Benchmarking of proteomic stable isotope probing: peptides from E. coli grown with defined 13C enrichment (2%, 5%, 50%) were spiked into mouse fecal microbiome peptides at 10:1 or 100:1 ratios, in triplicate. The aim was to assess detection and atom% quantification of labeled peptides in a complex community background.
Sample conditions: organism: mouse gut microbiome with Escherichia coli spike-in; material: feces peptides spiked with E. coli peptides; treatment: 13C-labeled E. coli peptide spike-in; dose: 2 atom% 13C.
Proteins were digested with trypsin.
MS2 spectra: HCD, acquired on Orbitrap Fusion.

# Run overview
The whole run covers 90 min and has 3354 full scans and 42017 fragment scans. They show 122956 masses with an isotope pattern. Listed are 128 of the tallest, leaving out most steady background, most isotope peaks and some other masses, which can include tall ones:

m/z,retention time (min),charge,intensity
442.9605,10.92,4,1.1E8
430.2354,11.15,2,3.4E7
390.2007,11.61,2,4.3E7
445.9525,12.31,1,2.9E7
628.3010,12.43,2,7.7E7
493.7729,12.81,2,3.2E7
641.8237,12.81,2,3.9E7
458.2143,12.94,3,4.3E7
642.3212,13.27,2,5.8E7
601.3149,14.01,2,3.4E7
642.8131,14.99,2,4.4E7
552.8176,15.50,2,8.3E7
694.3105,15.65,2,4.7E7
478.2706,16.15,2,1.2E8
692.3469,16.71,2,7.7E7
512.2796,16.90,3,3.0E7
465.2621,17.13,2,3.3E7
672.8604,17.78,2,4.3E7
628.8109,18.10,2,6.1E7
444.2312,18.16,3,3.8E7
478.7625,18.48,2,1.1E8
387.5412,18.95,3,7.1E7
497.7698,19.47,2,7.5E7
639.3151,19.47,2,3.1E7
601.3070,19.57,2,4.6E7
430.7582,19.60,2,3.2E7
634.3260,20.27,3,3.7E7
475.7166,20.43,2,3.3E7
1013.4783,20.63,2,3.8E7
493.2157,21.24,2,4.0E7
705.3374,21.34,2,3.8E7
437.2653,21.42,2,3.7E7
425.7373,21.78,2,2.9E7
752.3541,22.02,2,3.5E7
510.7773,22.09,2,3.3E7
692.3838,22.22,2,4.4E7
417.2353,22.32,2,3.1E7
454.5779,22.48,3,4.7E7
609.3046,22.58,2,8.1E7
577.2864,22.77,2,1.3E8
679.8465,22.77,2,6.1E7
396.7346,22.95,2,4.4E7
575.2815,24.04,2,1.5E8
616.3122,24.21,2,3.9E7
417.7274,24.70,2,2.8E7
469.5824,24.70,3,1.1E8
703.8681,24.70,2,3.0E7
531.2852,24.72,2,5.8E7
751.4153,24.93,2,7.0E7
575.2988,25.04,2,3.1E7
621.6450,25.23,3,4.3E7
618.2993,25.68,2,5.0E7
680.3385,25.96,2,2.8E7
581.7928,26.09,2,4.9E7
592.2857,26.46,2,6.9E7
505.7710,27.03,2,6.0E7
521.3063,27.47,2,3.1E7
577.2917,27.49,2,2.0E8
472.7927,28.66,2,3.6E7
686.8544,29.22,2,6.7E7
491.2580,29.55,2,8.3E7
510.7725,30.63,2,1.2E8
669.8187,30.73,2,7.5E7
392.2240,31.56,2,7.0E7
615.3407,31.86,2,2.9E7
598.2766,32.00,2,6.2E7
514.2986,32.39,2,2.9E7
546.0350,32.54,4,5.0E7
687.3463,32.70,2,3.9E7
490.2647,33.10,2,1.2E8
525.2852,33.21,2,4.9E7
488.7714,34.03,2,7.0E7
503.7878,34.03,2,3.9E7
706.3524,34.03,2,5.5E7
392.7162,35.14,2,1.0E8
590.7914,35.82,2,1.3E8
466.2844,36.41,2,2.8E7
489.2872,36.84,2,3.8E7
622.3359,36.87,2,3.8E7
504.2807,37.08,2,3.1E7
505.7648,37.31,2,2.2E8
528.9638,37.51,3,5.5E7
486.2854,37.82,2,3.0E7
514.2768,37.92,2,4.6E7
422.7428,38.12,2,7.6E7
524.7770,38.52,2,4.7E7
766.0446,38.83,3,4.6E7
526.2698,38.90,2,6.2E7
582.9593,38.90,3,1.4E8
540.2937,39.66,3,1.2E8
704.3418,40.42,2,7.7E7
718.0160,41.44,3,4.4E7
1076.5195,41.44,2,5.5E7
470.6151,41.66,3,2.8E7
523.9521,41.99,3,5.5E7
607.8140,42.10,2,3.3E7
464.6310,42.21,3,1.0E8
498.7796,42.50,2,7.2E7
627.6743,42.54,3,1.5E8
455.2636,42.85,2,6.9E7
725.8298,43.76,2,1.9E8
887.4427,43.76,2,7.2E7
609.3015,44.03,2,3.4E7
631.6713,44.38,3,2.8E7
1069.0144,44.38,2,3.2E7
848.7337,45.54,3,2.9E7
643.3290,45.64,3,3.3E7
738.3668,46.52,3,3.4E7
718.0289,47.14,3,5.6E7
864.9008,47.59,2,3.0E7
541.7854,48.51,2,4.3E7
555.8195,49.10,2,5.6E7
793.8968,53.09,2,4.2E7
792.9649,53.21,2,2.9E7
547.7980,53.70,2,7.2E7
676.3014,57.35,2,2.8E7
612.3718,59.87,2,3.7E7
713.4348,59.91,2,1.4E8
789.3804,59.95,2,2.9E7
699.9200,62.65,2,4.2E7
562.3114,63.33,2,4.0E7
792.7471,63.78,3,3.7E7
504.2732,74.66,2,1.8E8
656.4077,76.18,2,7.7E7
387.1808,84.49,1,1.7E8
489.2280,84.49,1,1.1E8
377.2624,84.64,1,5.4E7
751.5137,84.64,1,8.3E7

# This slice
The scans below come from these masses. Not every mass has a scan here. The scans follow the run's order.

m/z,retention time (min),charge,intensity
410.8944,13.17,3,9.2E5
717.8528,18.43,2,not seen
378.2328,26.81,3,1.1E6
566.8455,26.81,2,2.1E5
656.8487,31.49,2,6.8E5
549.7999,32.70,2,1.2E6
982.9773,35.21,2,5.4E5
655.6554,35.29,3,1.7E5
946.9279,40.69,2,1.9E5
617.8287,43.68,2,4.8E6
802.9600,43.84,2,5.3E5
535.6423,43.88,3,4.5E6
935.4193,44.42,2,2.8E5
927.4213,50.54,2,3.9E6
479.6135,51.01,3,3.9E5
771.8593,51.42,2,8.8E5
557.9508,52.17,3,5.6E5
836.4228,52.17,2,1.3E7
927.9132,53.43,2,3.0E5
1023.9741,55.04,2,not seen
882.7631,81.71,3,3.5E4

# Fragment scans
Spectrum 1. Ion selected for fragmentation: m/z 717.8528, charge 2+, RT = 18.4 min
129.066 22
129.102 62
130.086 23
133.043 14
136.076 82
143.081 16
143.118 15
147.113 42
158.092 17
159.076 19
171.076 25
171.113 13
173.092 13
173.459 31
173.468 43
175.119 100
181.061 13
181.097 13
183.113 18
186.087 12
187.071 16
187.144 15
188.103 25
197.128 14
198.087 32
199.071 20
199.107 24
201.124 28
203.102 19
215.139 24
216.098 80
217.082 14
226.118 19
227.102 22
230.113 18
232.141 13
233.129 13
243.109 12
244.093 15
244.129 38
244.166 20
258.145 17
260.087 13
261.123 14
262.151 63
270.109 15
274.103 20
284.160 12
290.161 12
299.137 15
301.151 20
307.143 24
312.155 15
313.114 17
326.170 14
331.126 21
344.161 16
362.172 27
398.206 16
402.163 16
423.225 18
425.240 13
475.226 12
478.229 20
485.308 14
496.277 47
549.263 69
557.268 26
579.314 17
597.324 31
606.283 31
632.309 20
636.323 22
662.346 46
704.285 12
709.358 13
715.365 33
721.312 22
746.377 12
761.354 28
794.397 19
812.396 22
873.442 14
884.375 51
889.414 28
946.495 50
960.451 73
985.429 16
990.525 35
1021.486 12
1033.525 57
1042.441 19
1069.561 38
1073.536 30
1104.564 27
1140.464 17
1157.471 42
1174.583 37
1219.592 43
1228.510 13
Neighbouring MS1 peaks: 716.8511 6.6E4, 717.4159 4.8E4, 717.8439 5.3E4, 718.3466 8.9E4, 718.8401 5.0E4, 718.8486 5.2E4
Suggested sequence: YPTIAQENGTQGR, probability 0.99
Explained peaks:
* 175.119 = y1+
* 232.141 = y2+
* 632.309 = y6+
* 761.354 = y7+
* 889.414 = y8+
* 960.451 = y9+
* 1073.536 = y10+
* 1174.583 = y11+
* 636.323 = y12++
* 261.123 = b2+
* 362.172 = b3+
* 158.092 = y1-NH3+
* 344.161 = b3-H2O+
* 233.129 = a2+
* 402.163 = internal ENGT
* 136.076 = imm. Y

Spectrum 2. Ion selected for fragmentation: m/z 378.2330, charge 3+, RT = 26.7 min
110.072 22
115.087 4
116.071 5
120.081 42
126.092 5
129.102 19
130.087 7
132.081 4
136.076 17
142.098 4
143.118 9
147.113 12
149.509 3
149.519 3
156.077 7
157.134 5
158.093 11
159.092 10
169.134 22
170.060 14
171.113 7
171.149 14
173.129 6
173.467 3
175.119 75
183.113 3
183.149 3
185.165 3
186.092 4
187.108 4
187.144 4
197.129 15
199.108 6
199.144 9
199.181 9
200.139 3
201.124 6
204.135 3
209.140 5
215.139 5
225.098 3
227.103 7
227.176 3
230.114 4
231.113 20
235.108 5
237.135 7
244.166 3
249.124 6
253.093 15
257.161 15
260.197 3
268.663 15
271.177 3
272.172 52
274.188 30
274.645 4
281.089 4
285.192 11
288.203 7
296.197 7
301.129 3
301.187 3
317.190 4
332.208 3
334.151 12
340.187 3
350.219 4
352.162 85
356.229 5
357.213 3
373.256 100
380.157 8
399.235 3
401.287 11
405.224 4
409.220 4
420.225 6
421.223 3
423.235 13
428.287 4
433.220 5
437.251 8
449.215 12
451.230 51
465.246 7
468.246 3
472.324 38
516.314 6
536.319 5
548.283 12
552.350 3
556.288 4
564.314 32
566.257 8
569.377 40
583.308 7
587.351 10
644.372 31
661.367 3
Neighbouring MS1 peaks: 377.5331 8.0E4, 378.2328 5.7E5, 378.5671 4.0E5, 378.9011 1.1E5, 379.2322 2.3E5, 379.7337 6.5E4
Suggested sequence: VDHVIPVVVR, probability 0.99
Explained peaks:
* 175.119 = y1+
* 274.188 = y2+
* 373.256 = y3+
* 472.324 = y4+
* 569.377 = y5+
* 285.192 = y5++
* 352.162 = b3+
* 451.230 = b4+
* 564.314 = b5+
* 661.367 = b6+
* 158.093 = y1-NH3+
* 257.161 = y2-NH3+
* 356.229 = y3-NH3+
* 552.350 = y5-NH3+
* 334.151 = b3-H2O+
* 433.220 = b4-H2O+
* 187.108 = a2+
* 423.235 = a4+
* 536.319 = a5+
* 169.134 = internal PV-CO
* 171.149 = internal VV-CO
* 197.129 = internal PV
* 199.144 = internal VV
* 209.140 = internal HV-CO
* 225.098 = internal DH-CO
* 237.135 = internal HV
* 253.093 = internal DH
* 296.197 = internal PVV
* 350.219 = internal HVI
* 465.246 = internal DHVI
* 110.072 = imm. H

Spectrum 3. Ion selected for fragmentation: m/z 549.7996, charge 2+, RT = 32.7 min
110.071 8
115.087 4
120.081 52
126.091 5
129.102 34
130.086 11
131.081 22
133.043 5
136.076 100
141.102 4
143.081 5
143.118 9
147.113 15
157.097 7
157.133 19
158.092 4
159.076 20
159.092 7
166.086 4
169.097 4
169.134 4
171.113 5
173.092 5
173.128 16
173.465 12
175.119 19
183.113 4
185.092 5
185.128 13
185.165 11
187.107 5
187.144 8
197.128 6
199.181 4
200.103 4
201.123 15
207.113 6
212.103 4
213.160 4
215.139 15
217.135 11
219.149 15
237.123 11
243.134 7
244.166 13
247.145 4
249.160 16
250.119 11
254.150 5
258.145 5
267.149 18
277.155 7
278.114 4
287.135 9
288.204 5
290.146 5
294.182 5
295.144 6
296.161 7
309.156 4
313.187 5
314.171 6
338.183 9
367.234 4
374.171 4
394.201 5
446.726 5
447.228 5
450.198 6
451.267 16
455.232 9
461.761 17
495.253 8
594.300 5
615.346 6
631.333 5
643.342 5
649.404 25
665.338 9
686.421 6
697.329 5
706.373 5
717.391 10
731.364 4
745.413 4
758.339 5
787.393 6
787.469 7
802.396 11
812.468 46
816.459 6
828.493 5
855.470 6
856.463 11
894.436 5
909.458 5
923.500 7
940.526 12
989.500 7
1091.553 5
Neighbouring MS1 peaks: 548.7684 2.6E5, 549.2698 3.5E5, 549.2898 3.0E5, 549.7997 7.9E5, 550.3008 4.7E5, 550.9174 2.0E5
Suggested sequence: SAQYVVLYR, probability 0.99
Explained peaks:
* 175.119 = y1+
* 338.183 = y2+
* 451.267 = y3+
* 649.404 = y5+
* 812.468 = y6+
* 940.526 = y7+
* 159.076 = b2+
* 287.135 = b3+
* 450.198 = b4+
* 158.092 = y1-NH3+
* 923.500 = y7-NH3+
* 131.081 = a2+
* 136.076 = imm. Y

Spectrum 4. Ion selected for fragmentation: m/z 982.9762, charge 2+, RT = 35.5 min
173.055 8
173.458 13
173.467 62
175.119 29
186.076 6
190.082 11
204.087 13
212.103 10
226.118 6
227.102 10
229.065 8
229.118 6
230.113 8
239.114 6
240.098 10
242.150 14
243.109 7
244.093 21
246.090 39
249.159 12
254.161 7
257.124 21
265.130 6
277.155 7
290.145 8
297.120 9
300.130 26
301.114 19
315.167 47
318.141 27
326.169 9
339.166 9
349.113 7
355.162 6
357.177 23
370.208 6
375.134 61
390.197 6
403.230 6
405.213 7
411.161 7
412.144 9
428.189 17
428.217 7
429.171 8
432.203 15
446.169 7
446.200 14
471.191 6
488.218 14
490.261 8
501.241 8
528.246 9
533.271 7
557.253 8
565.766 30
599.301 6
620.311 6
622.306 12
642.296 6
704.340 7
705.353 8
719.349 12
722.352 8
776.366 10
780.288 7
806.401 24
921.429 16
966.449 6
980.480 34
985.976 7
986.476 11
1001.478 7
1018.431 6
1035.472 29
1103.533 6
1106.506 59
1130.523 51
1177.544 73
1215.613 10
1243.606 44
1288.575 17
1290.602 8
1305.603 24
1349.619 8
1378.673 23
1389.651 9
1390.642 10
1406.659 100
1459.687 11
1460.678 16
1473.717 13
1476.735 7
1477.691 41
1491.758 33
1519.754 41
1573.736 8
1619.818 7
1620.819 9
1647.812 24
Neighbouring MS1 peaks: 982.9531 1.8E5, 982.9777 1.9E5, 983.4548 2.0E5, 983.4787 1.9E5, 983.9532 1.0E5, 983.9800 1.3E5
Suggested sequence: RPSYTNGPQEIYIQQGN, probability 0.99
Explained peaks:
* 190.082 = y2+
* 318.141 = y3+
* 446.200 = y4+
* 722.352 = y6+
* 254.161 = b2+
* 719.349 = b6+
* 776.366 = b7+
* 1001.478 = b9+
* 501.241 = b9++
* 1130.523 = b10+
* 565.766 = b10++
* 1243.606 = b11+
* 622.306 = b11++
* 1406.659 = b12+
* 1519.754 = b13+
* 1647.812 = b14+
* 173.055 = y2-NH3+
* 300.130 = y3-H2O+
* 301.114 = y3-NH3+
* 428.189 = y4-H2O+
* 429.171 = y4-NH3+
* 557.253 = b10-NH3++
* 1389.651 = b12-NH3+
* 1215.613 = a11+
* 1378.673 = a12+
* 1491.758 = a13+
* 1619.818 = a14+
* 355.162 = internal PQE
* 370.208 = internal IQQ
* 405.213 = internal YIQ
* 533.271 = internal YIQQ
* 1620.819 = a14+ 13C

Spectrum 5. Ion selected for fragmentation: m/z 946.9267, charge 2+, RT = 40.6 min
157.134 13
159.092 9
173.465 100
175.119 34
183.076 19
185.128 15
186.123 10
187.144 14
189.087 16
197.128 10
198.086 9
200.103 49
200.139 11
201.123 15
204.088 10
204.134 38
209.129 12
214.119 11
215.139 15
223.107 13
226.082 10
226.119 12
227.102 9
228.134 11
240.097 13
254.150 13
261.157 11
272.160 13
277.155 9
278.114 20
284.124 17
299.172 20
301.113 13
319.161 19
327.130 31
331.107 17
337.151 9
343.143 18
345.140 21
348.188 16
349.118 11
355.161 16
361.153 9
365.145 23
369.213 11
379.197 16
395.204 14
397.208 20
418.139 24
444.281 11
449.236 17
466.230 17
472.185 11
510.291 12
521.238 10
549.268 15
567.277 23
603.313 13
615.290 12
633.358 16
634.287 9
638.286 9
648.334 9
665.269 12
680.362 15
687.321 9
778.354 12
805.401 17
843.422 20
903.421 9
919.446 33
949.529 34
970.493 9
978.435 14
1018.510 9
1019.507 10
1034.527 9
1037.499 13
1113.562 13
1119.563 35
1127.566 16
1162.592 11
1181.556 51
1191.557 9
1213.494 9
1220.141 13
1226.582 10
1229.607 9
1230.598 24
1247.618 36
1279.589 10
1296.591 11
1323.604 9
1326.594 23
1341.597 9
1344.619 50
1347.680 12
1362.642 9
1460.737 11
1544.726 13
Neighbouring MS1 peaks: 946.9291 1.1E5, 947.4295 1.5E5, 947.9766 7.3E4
Suggested sequence: STC[Carbamidomethyl]SIYGSGHYITFDGK, probability 0.99
Explained peaks:
* 204.134 = y2+
* 319.161 = y3+
* 466.230 = y4+
* 567.277 = y5+
* 680.362 = y6+
* 843.422 = y7+
* 1037.499 = y9+
* 1181.556 = y11+
* 1344.619 = y12+
* 1544.726 = y14+
* 189.087 = b2+
* 349.118 = b3+
* 1213.494 = b11+
* 186.123 = y2-H2O+
* 549.268 = y5-H2O+
* 331.107 = b3-H2O+
* 418.139 = b4-H2O+
* 343.143 = internal C[Carbamidomethyl]SI-H2O
* 361.153 = internal C[Carbamidomethyl]SI
* 365.145 = internal YGSG

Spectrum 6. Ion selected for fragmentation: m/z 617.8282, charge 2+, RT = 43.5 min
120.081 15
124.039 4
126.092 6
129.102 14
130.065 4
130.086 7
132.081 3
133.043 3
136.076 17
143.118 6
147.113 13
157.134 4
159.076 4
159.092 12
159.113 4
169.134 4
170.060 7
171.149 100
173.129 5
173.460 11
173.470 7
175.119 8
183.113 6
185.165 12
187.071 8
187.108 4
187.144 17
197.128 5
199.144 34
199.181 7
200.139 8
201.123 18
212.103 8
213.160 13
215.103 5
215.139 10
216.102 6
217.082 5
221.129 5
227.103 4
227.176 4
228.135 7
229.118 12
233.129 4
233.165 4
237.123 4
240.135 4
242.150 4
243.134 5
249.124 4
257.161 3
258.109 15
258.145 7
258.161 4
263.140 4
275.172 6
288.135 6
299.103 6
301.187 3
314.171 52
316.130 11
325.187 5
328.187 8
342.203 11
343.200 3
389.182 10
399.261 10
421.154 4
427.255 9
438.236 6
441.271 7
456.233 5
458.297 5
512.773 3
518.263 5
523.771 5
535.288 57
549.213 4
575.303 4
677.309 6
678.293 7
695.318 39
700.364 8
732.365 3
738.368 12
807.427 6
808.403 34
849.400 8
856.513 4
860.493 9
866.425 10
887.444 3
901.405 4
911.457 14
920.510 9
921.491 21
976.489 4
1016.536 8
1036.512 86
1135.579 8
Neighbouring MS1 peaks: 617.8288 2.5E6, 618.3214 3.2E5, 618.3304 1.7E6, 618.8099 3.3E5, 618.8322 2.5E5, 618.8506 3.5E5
Suggested sequence: VVDLLC[Carbamidomethyl]PYQK, probability 0.99
Explained peaks:
* 147.113 = y1+
* 275.172 = y2+
* 438.236 = y3+
* 535.288 = y4+
* 695.318 = y5+
* 808.403 = y6+
* 921.491 = y7+
* 1036.512 = y8+
* 1135.579 = y9+
* 199.144 = b2+
* 314.171 = b3+
* 427.255 = b4+
* 700.364 = b6+
* 129.102 = y1-H2O+
* 130.086 = y1-NH3+
* 257.161 = y2-H2O+
* 258.145 = y2-NH3+
* 518.263 = y4-NH3+
* 678.293 = y5-NH3+
* 171.149 = a2+
* 399.261 = a4+
* 187.108 = internal VD-CO
* 199.181 = internal LL-CO
* 201.123 = internal DL-CO
* 215.103 = internal VD
* 227.176 = internal LL
* 229.118 = internal DL
* 328.187 = internal VDL
* 342.203 = internal DLL
* 389.182 = internal PYQ
* 421.154 = internal C[Carbamidomethyl]PY
* 441.271 = internal VDLL
* 549.213 = internal C[Carbamidomethyl]PYQ
* 133.043 = imm. C(cam)
* 136.076 = imm. Y

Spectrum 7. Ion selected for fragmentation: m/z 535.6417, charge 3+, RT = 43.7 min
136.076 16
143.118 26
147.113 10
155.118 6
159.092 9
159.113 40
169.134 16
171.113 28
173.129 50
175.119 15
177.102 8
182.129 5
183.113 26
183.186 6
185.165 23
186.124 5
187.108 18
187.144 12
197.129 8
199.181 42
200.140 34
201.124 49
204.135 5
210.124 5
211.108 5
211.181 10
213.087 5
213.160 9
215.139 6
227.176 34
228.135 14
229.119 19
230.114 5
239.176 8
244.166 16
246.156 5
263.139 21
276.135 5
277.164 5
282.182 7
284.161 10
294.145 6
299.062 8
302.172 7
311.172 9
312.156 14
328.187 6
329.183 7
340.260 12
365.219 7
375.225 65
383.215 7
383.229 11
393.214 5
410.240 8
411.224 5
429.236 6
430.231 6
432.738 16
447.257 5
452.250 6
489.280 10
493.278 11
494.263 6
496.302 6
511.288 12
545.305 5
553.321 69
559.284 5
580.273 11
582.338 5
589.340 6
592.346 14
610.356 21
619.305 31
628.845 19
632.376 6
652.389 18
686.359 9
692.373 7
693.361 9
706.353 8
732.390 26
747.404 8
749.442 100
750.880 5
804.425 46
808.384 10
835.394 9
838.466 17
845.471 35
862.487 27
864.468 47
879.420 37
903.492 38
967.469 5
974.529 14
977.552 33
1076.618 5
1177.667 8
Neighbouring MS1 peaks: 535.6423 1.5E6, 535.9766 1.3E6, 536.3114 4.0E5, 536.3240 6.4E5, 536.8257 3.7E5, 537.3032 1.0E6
Suggested sequence: QVTVTVIDPVGLHAR, probability 0.99
Explained peaks:
* 175.119 = y1+
* 246.156 = y2+
* 383.215 = y3+
* 496.302 = y4+
* 553.321 = y5+
* 277.164 = y5++
* 652.389 = y6+
* 749.442 = y7+
* 375.225 = y7++
* 864.468 = y8+
* 432.738 = y8++
* 977.552 = y9+
* 489.280 = y9++
* 1076.618 = y10+
* 1177.667 = y11+
* 589.340 = y11++
* 228.135 = b2+
* 329.183 = b3+
* 210.124 = b2-H2O+
* 211.108 = b2-NH3+
* 311.172 = b3-H2O+
* 312.156 = b3-NH3+
* 410.240 = b4-H2O+
* 411.224 = b4-NH3+
* 511.288 = b5-H2O+
* 610.356 = b6-H2O+
* 838.466 = b8-H2O+
* 200.140 = a2+
* 284.161 = internal TVT-H2O
* 302.172 = internal TVT
* 328.187 = internal VID
* 429.236 = internal TVID

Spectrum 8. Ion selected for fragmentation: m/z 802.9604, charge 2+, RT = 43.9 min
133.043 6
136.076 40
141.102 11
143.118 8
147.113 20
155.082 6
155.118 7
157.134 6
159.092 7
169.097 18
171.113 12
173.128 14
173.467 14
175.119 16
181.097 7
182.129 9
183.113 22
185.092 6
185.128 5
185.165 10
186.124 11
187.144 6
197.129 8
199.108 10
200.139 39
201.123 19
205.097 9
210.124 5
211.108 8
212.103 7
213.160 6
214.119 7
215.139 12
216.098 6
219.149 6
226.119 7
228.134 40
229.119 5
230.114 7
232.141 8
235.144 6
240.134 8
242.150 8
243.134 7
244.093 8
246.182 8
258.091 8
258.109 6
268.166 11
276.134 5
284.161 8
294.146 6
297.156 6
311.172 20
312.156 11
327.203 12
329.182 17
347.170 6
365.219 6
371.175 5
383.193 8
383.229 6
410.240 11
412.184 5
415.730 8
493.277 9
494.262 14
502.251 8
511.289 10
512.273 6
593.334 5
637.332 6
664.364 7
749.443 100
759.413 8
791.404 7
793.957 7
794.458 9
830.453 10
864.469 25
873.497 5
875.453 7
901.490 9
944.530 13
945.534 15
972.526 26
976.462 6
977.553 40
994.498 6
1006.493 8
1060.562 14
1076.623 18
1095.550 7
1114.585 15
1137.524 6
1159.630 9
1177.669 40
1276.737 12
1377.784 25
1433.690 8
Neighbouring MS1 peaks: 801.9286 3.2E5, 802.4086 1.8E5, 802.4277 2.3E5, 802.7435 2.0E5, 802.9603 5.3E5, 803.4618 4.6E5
Same neutral mass as scan 7, at another charge and at about the same time. Shared peaks include scan 7's b2+, b3+, y1+, y7+, y8+, y9+, y10+ and y11+.
Suggested sequence: QVTVTVIDPVGLHAR, probability 0.99
Explained peaks:
* 175.119 = y1+
* 749.443 = y7+
* 864.469 = y8+
* 977.553 = y9+
* 1076.623 = y10+
* 1177.669 = y11+
* 1276.737 = y12+
* 1377.784 = y13+
* 228.134 = b2+
* 329.182 = b3+
* 210.124 = b2-H2O+
* 211.108 = b2-NH3+
* 311.172 = b3-H2O+
* 312.156 = b3-NH3+
* 410.240 = b4-H2O+
* 511.289 = b5-H2O+
* 512.273 = b5-NH3+
* 200.139 = a2+
* 793.957 = prec-H2O++
* 794.458 = prec-H2O++ 13C

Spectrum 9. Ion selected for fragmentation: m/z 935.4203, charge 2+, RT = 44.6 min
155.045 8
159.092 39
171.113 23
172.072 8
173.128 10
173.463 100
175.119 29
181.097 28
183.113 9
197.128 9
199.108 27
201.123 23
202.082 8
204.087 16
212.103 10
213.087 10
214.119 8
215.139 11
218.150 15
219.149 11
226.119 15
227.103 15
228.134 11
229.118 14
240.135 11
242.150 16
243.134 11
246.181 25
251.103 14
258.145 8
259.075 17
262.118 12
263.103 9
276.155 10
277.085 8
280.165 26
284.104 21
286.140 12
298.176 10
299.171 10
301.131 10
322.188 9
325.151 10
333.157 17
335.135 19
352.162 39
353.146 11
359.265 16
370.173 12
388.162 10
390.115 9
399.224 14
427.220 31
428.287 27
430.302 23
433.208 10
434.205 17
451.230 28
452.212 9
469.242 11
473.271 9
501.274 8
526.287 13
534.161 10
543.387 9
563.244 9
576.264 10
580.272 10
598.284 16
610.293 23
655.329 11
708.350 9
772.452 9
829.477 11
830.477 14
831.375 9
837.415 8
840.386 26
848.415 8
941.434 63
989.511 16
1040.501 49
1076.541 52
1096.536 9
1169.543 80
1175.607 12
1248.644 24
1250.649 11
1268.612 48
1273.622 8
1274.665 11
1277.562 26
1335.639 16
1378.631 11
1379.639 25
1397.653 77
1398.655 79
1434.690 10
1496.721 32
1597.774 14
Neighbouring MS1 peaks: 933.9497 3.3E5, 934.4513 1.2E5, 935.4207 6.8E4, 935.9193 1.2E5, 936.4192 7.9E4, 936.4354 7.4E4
Suggested sequence: WNSM[Oxidation]C[Carbamidomethyl]VSC[Carbamidomethyl]GNDIALVK, probability 0.90
Explained peaks:
* 246.181 = y2+
* 359.265 = y3+
* 430.302 = y4+
* 543.387 = y5+
* 772.452 = y7+
* 829.477 = y8+
* 989.511 = y9+
* 1076.541 = y10+
* 1175.607 = y11+
* 1335.639 = y12+
* 301.131 = b2+
* 388.162 = b3+
* 284.104 = b2-NH3+
* 159.092 = imm. W

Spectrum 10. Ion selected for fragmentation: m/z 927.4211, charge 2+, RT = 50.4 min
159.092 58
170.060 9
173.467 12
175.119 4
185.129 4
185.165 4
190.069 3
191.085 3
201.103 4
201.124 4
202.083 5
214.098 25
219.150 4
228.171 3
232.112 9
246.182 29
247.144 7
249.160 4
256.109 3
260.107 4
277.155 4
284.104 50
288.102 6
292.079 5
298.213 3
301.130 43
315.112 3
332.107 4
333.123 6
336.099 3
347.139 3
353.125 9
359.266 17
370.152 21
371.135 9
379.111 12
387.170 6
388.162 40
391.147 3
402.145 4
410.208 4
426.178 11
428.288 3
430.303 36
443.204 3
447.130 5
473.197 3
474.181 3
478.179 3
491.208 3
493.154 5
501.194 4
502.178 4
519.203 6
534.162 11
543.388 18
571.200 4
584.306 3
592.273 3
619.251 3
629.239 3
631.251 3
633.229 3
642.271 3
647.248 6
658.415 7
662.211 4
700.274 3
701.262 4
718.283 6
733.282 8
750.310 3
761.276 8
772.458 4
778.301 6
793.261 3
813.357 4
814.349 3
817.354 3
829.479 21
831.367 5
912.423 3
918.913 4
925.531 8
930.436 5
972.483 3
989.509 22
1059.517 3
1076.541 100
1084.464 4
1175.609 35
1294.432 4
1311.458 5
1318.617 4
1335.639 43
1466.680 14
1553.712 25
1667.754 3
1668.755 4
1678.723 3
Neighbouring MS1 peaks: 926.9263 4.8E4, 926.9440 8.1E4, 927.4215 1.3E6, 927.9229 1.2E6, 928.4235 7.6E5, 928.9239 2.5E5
Against scan 9, the neutral mass is about 16.00 Da lighter. Shared peaks include scan 9's y4+, y5+, y7+, y8+, y9+, y10+, y11+ and y12+.
Suggested sequence: WNSMC[Carbamidomethyl]VSC[Carbamidomethyl]GNDIALVK, probability 0.99
Explained peaks:
* 246.182 = y2+
* 359.266 = y3+
* 430.303 = y4+
* 543.388 = y5+
* 658.415 = y6+
* 772.458 = y7+
* 829.479 = y8+
* 989.509 = y9+
* 1076.541 = y10+
* 1175.609 = y11+
* 1335.639 = y12+
* 1466.680 = y13+
* 1553.712 = y14+
* 1667.754 = y15+
* 301.130 = b2+
* 388.162 = b3+
* 519.203 = b4+
* 778.301 = b6+
* 1311.458 = b11+
* 228.171 = y2-H2O+
* 972.483 = y9-NH3+
* 1059.517 = y10-NH3+
* 1318.617 = y12-NH3+
* 284.104 = b2-NH3+
* 370.152 = b3-H2O+
* 371.135 = b3-NH3+
* 501.194 = b4-H2O+
* 502.178 = b4-NH3+
* 662.211 = b5-NH3+
* 761.276 = b6-NH3+
* 1294.432 = b11-NH3+
* 491.208 = a4+
* 750.310 = a6+
* 918.913 = prec-NH3++
* 185.129 = internal IA
* 202.083 = internal NS
* 232.112 = internal C[Carbamidomethyl]V-CO
* 260.107 = internal C[Carbamidomethyl]V
* 292.079 = internal MC[Carbamidomethyl]
* 298.213 = internal IAL
* 315.112 = internal NSM-H2O
* 333.123 = internal NSM
* 347.139 = internal C[Carbamidomethyl]VS
* 379.111 = internal SMC[Carbamidomethyl]
* 391.147 = internal MC[Carbamidomethyl]V
* 447.130 = internal C[Carbamidomethyl]GND
* 478.179 = internal SMC[Carbamidomethyl]V
* 493.154 = internal NSMC[Carbamidomethyl]
* 159.092 = imm. W
* 1668.755 = y15+ 13C

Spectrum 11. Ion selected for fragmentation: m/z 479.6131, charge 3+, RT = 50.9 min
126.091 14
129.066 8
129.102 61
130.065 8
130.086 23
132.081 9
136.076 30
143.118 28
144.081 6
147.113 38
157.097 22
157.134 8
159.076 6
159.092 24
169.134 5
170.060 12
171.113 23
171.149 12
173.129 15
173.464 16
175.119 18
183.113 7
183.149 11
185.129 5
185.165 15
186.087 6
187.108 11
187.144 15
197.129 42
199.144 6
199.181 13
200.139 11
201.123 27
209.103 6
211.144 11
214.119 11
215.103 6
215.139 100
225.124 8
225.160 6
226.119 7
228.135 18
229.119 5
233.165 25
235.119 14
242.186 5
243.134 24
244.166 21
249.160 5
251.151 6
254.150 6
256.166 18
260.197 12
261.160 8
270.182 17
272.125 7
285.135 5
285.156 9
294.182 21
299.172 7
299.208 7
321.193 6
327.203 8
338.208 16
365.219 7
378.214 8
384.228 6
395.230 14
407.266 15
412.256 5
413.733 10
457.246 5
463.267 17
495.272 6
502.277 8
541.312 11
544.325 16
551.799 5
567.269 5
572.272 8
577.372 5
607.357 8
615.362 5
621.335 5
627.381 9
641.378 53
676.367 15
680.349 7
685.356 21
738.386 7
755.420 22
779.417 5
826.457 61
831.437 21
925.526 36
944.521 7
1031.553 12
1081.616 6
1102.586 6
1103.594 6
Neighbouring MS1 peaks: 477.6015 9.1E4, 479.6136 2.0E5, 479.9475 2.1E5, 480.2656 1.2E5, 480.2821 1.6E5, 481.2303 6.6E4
Suggested sequence: EILGVVANPHFLK, probability 0.99
Explained peaks:
* 147.113 = y1+
* 260.197 = y2+
* 407.266 = y3+
* 544.325 = y4+
* 641.378 = y5+
* 321.193 = y5++
* 755.420 = y6+
* 378.214 = y6++
* 826.457 = y7+
* 413.733 = y7++
* 925.526 = y8+
* 463.267 = y8++
* 1081.616 = y10+
* 541.312 = y10++
* 243.134 = b2+
* 129.102 = y1-H2O+
* 130.086 = y1-NH3+
* 242.186 = y2-H2O+
* 225.124 = b2-H2O+
* 338.208 = b3-H2O+
* 395.230 = b4-H2O+
* 215.139 = a2+
* 256.166 = internal GVV
* 270.182 = internal LGV
* 285.156 = internal VAN
* 327.203 = internal GVVA
* 384.228 = internal VVAN
* 495.272 = internal PHFL

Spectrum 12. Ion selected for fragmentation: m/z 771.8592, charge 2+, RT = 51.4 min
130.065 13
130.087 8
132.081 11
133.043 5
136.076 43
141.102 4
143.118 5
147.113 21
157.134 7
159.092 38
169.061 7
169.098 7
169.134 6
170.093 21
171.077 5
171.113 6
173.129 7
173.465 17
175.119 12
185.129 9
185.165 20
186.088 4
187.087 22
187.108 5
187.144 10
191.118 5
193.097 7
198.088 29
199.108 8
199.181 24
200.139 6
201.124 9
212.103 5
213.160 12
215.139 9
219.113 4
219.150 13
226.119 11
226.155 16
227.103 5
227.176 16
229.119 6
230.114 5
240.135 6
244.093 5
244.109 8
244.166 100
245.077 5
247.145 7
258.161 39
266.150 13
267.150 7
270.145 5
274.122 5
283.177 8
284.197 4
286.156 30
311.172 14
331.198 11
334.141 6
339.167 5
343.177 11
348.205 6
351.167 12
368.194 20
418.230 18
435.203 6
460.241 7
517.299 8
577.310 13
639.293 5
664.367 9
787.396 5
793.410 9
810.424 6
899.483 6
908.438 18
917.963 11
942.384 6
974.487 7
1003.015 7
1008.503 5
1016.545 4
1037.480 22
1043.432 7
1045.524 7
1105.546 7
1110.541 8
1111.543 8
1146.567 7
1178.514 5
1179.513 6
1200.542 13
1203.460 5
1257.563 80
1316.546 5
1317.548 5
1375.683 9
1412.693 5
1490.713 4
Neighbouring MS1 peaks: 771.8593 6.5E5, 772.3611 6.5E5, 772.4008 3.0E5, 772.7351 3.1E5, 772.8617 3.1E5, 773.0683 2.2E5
Suggested sequence: VWGYEDEFVSSPK, probability 0.99
Explained peaks:
* 147.113 = y1+
* 244.166 = y2+
* 331.198 = y3+
* 418.230 = y4+
* 517.299 = y5+
* 664.367 = y6+
* 793.410 = y7+
* 908.438 = y8+
* 1037.480 = y9+
* 1200.542 = y10+
* 1257.563 = y11+
* 286.156 = b2+
* 343.177 = b3+
* 130.087 = y1-NH3+
* 226.155 = y2-H2O+
* 258.161 = a2+
* 169.098 = internal VS-H2O
* 187.108 = internal VS
* 219.150 = internal FV-CO
* 244.109 = internal WG
* 245.077 = internal ED
* 247.145 = internal FV
* 136.076 = imm. Y
* 159.092 = imm. W

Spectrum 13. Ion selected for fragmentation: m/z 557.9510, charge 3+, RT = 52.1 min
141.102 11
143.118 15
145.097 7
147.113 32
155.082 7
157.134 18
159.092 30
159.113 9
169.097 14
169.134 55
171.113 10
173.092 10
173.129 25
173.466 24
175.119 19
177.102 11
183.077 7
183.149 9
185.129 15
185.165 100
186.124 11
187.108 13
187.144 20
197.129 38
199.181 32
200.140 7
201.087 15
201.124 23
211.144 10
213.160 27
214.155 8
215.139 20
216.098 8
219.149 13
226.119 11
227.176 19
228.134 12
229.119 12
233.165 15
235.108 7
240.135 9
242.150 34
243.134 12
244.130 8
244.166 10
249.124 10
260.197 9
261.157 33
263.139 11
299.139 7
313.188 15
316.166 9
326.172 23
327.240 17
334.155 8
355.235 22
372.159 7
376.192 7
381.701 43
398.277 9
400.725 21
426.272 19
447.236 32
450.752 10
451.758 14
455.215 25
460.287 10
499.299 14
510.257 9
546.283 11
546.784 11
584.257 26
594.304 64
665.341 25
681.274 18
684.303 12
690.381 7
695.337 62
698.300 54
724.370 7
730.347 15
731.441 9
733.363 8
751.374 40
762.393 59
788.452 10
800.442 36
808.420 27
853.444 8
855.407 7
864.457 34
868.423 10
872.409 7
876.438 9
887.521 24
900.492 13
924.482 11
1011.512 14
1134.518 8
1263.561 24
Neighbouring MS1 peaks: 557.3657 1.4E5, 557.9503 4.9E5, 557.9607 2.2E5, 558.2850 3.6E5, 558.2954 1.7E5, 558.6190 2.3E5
Suggested sequence: VIPVEEENPAFWNK, probability 0.99
Explained peaks:
* 147.113 = y1+
* 261.157 = y2+
* 447.236 = y3+
* 594.304 = y4+
* 665.341 = y5+
* 762.393 = y6+
* 381.701 = y6++
* 876.438 = y7+
* 1134.518 = y9+
* 1263.561 = y10+
* 730.347 = y12++
* 213.160 = b2+
* 244.130 = y2-NH3+
* 185.165 = a2+
* 316.166 = internal PAF
* 326.172 = internal PVE
* 455.215 = internal PVEE
* 584.257 = internal PVEEE
* 698.300 = internal PVEEEN
* 159.092 = imm. W

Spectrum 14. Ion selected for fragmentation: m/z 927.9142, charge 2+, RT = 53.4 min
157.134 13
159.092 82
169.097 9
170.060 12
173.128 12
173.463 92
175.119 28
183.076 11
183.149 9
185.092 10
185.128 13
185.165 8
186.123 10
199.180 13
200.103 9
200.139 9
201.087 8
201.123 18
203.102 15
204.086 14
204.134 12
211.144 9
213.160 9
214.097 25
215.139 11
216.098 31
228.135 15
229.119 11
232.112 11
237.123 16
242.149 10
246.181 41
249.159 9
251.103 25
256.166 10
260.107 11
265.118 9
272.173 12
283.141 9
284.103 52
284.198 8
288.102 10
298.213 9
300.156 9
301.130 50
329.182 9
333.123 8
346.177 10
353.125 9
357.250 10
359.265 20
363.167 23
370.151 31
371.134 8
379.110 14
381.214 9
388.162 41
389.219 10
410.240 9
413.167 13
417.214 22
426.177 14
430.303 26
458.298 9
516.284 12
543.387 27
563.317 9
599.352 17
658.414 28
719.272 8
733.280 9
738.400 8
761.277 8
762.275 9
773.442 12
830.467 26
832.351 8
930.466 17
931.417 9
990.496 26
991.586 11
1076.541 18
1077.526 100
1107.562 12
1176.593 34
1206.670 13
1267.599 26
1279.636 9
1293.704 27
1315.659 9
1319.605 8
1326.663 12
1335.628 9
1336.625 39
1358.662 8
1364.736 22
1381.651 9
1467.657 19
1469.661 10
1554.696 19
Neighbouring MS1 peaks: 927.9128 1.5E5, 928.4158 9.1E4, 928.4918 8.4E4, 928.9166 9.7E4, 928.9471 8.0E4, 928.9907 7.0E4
Against scan 10, the neutral mass is about 0.99 Da heavier. Recurring here: scan 10's b2+, b3+, y2+, y3+, y4+, y5+ and y6+. Moved by the same mass: scan 10's y7+ to 773.442, y8+ to 830.467, y9+ to 990.496, y10+ to 1077.526, y11+ to 1176.593.
Suggested sequence: WNSMC[Carbamidomethyl]VSC[Carbamidomethyl]GN[Deamidated]DIALVK, probability 0.99
Explained peaks:
* 246.181 = y2+
* 359.265 = y3+
* 430.303 = y4+
* 543.387 = y5+
* 658.414 = y6+
* 773.442 = y7+
* 830.467 = y8+
* 990.496 = y9+
* 1077.526 = y10+
* 1176.593 = y11+
* 1336.625 = y12+
* 1467.657 = y13+
* 1554.696 = y14+
* 301.130 = b2+
* 388.162 = b3+
* 1319.605 = y12-NH3+
* 284.103 = b2-NH3+
* 370.151 = b3-H2O+
* 371.134 = b3-NH3+
* 761.277 = b6-NH3+
* 284.198 = internal ALV
* 298.213 = internal IAL
* 300.156 = internal DIA
* 333.123 = internal NSM
* 379.110 = internal SMC[Carbamidomethyl]
* 159.092 = imm. W

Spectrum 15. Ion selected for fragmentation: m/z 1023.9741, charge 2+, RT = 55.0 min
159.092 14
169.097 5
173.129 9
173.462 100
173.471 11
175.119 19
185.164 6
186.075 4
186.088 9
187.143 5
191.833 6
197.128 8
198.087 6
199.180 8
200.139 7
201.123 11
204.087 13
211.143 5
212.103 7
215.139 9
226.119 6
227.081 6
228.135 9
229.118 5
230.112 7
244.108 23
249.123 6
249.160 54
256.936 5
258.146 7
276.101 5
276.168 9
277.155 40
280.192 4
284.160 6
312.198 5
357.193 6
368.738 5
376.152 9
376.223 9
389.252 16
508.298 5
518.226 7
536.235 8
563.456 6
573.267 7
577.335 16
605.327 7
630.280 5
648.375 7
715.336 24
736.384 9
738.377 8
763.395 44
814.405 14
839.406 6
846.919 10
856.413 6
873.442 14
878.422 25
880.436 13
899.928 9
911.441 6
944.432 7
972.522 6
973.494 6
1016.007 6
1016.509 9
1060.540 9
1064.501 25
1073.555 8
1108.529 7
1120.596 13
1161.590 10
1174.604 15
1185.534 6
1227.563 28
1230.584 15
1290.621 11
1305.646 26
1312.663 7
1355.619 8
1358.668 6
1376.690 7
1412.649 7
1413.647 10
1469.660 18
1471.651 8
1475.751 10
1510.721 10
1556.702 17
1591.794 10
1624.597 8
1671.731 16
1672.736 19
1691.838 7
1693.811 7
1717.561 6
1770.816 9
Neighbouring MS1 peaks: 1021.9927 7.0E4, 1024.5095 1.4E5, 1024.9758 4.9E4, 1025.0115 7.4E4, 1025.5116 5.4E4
Suggested sequence: YLVDSGGQYWDGTTDITR, probability 0.99
Explained peaks:
* 175.119 = y1+
* 276.168 = y2+
* 389.252 = y3+
* 605.327 = y5+
* 763.395 = y7+
* 878.422 = y8+
* 1064.501 = y9+
* 1227.563 = y10+
* 1355.619 = y11+
* 1412.649 = y12+
* 1469.660 = y13+
* 1556.702 = y14+
* 1671.731 = y15+
* 1770.816 = y16+
* 277.155 = b2+
* 376.223 = b3+
* 249.160 = a2+
* 159.092 = imm. W
* 1413.647 = y12+ 13C
* 1672.736 = y15+ 13C

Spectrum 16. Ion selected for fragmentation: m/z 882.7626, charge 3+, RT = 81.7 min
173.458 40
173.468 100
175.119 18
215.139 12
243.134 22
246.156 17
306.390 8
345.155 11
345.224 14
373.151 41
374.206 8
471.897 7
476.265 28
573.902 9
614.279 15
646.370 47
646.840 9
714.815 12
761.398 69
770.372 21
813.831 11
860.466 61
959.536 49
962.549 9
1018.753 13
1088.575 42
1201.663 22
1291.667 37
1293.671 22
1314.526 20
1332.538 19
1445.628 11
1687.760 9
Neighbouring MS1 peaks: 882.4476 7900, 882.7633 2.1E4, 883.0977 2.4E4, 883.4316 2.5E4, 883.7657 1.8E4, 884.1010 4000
Suggested sequence: IENQEGVDNMDSILEVVDGIMVAR, probability 0.99
Explained peaks:
* 175.119 = y1+
* 246.156 = y2+
* 345.224 = y3+
* 476.265 = y4+
* 646.370 = y6+
* 761.398 = y7+
* 860.466 = y8+
* 959.536 = y9+
* 1088.575 = y10+
* 1201.663 = y11+
* 243.134 = b2+
* 614.279 = b5+
* 770.372 = b7+
* 1332.538 = b12+
* 1445.628 = b13+
* 1687.760 = b15+
* 1314.526 = b12-H2O+
* 215.139 = a2+

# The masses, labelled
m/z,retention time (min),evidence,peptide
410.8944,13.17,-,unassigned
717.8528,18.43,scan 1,YPTIAQENGTQGR
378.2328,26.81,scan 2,VDHVIPVVVR
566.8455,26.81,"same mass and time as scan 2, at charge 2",VDHVIPVVVR
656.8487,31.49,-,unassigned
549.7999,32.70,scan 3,SAQYVVLYR
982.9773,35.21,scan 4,RPSYTNGPQEIYIQQGN
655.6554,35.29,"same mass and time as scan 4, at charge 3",RPSYTNGPQEIYIQQGN
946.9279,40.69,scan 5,STC[Carbamidomethyl]SIYGSGHYITFDGK
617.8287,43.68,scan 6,VVDLLC[Carbamidomethyl]PYQK
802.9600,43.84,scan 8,QVTVTVIDPVGLHAR
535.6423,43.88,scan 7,QVTVTVIDPVGLHAR
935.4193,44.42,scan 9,WNSM[Oxidation]C[Carbamidomethyl]VSC[Carbamidomethyl]GNDIALVK
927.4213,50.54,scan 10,WNSMC[Carbamidomethyl]VSC[Carbamidomethyl]GNDIALVK
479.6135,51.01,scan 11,EILGVVANPHFLK
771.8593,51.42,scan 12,VWGYEDEFVSSPK
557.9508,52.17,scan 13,VIPVEEENPAFWNK
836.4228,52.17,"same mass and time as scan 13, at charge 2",VIPVEEENPAFWNK
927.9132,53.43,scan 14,WNSMC[Carbamidomethyl]VSC[Carbamidomethyl]GN[Deamidated]DIALVK
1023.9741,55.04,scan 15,YLVDSGGQYWDGTTDITR
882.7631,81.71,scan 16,IENQEGVDNMDSILEVVDGIMVAR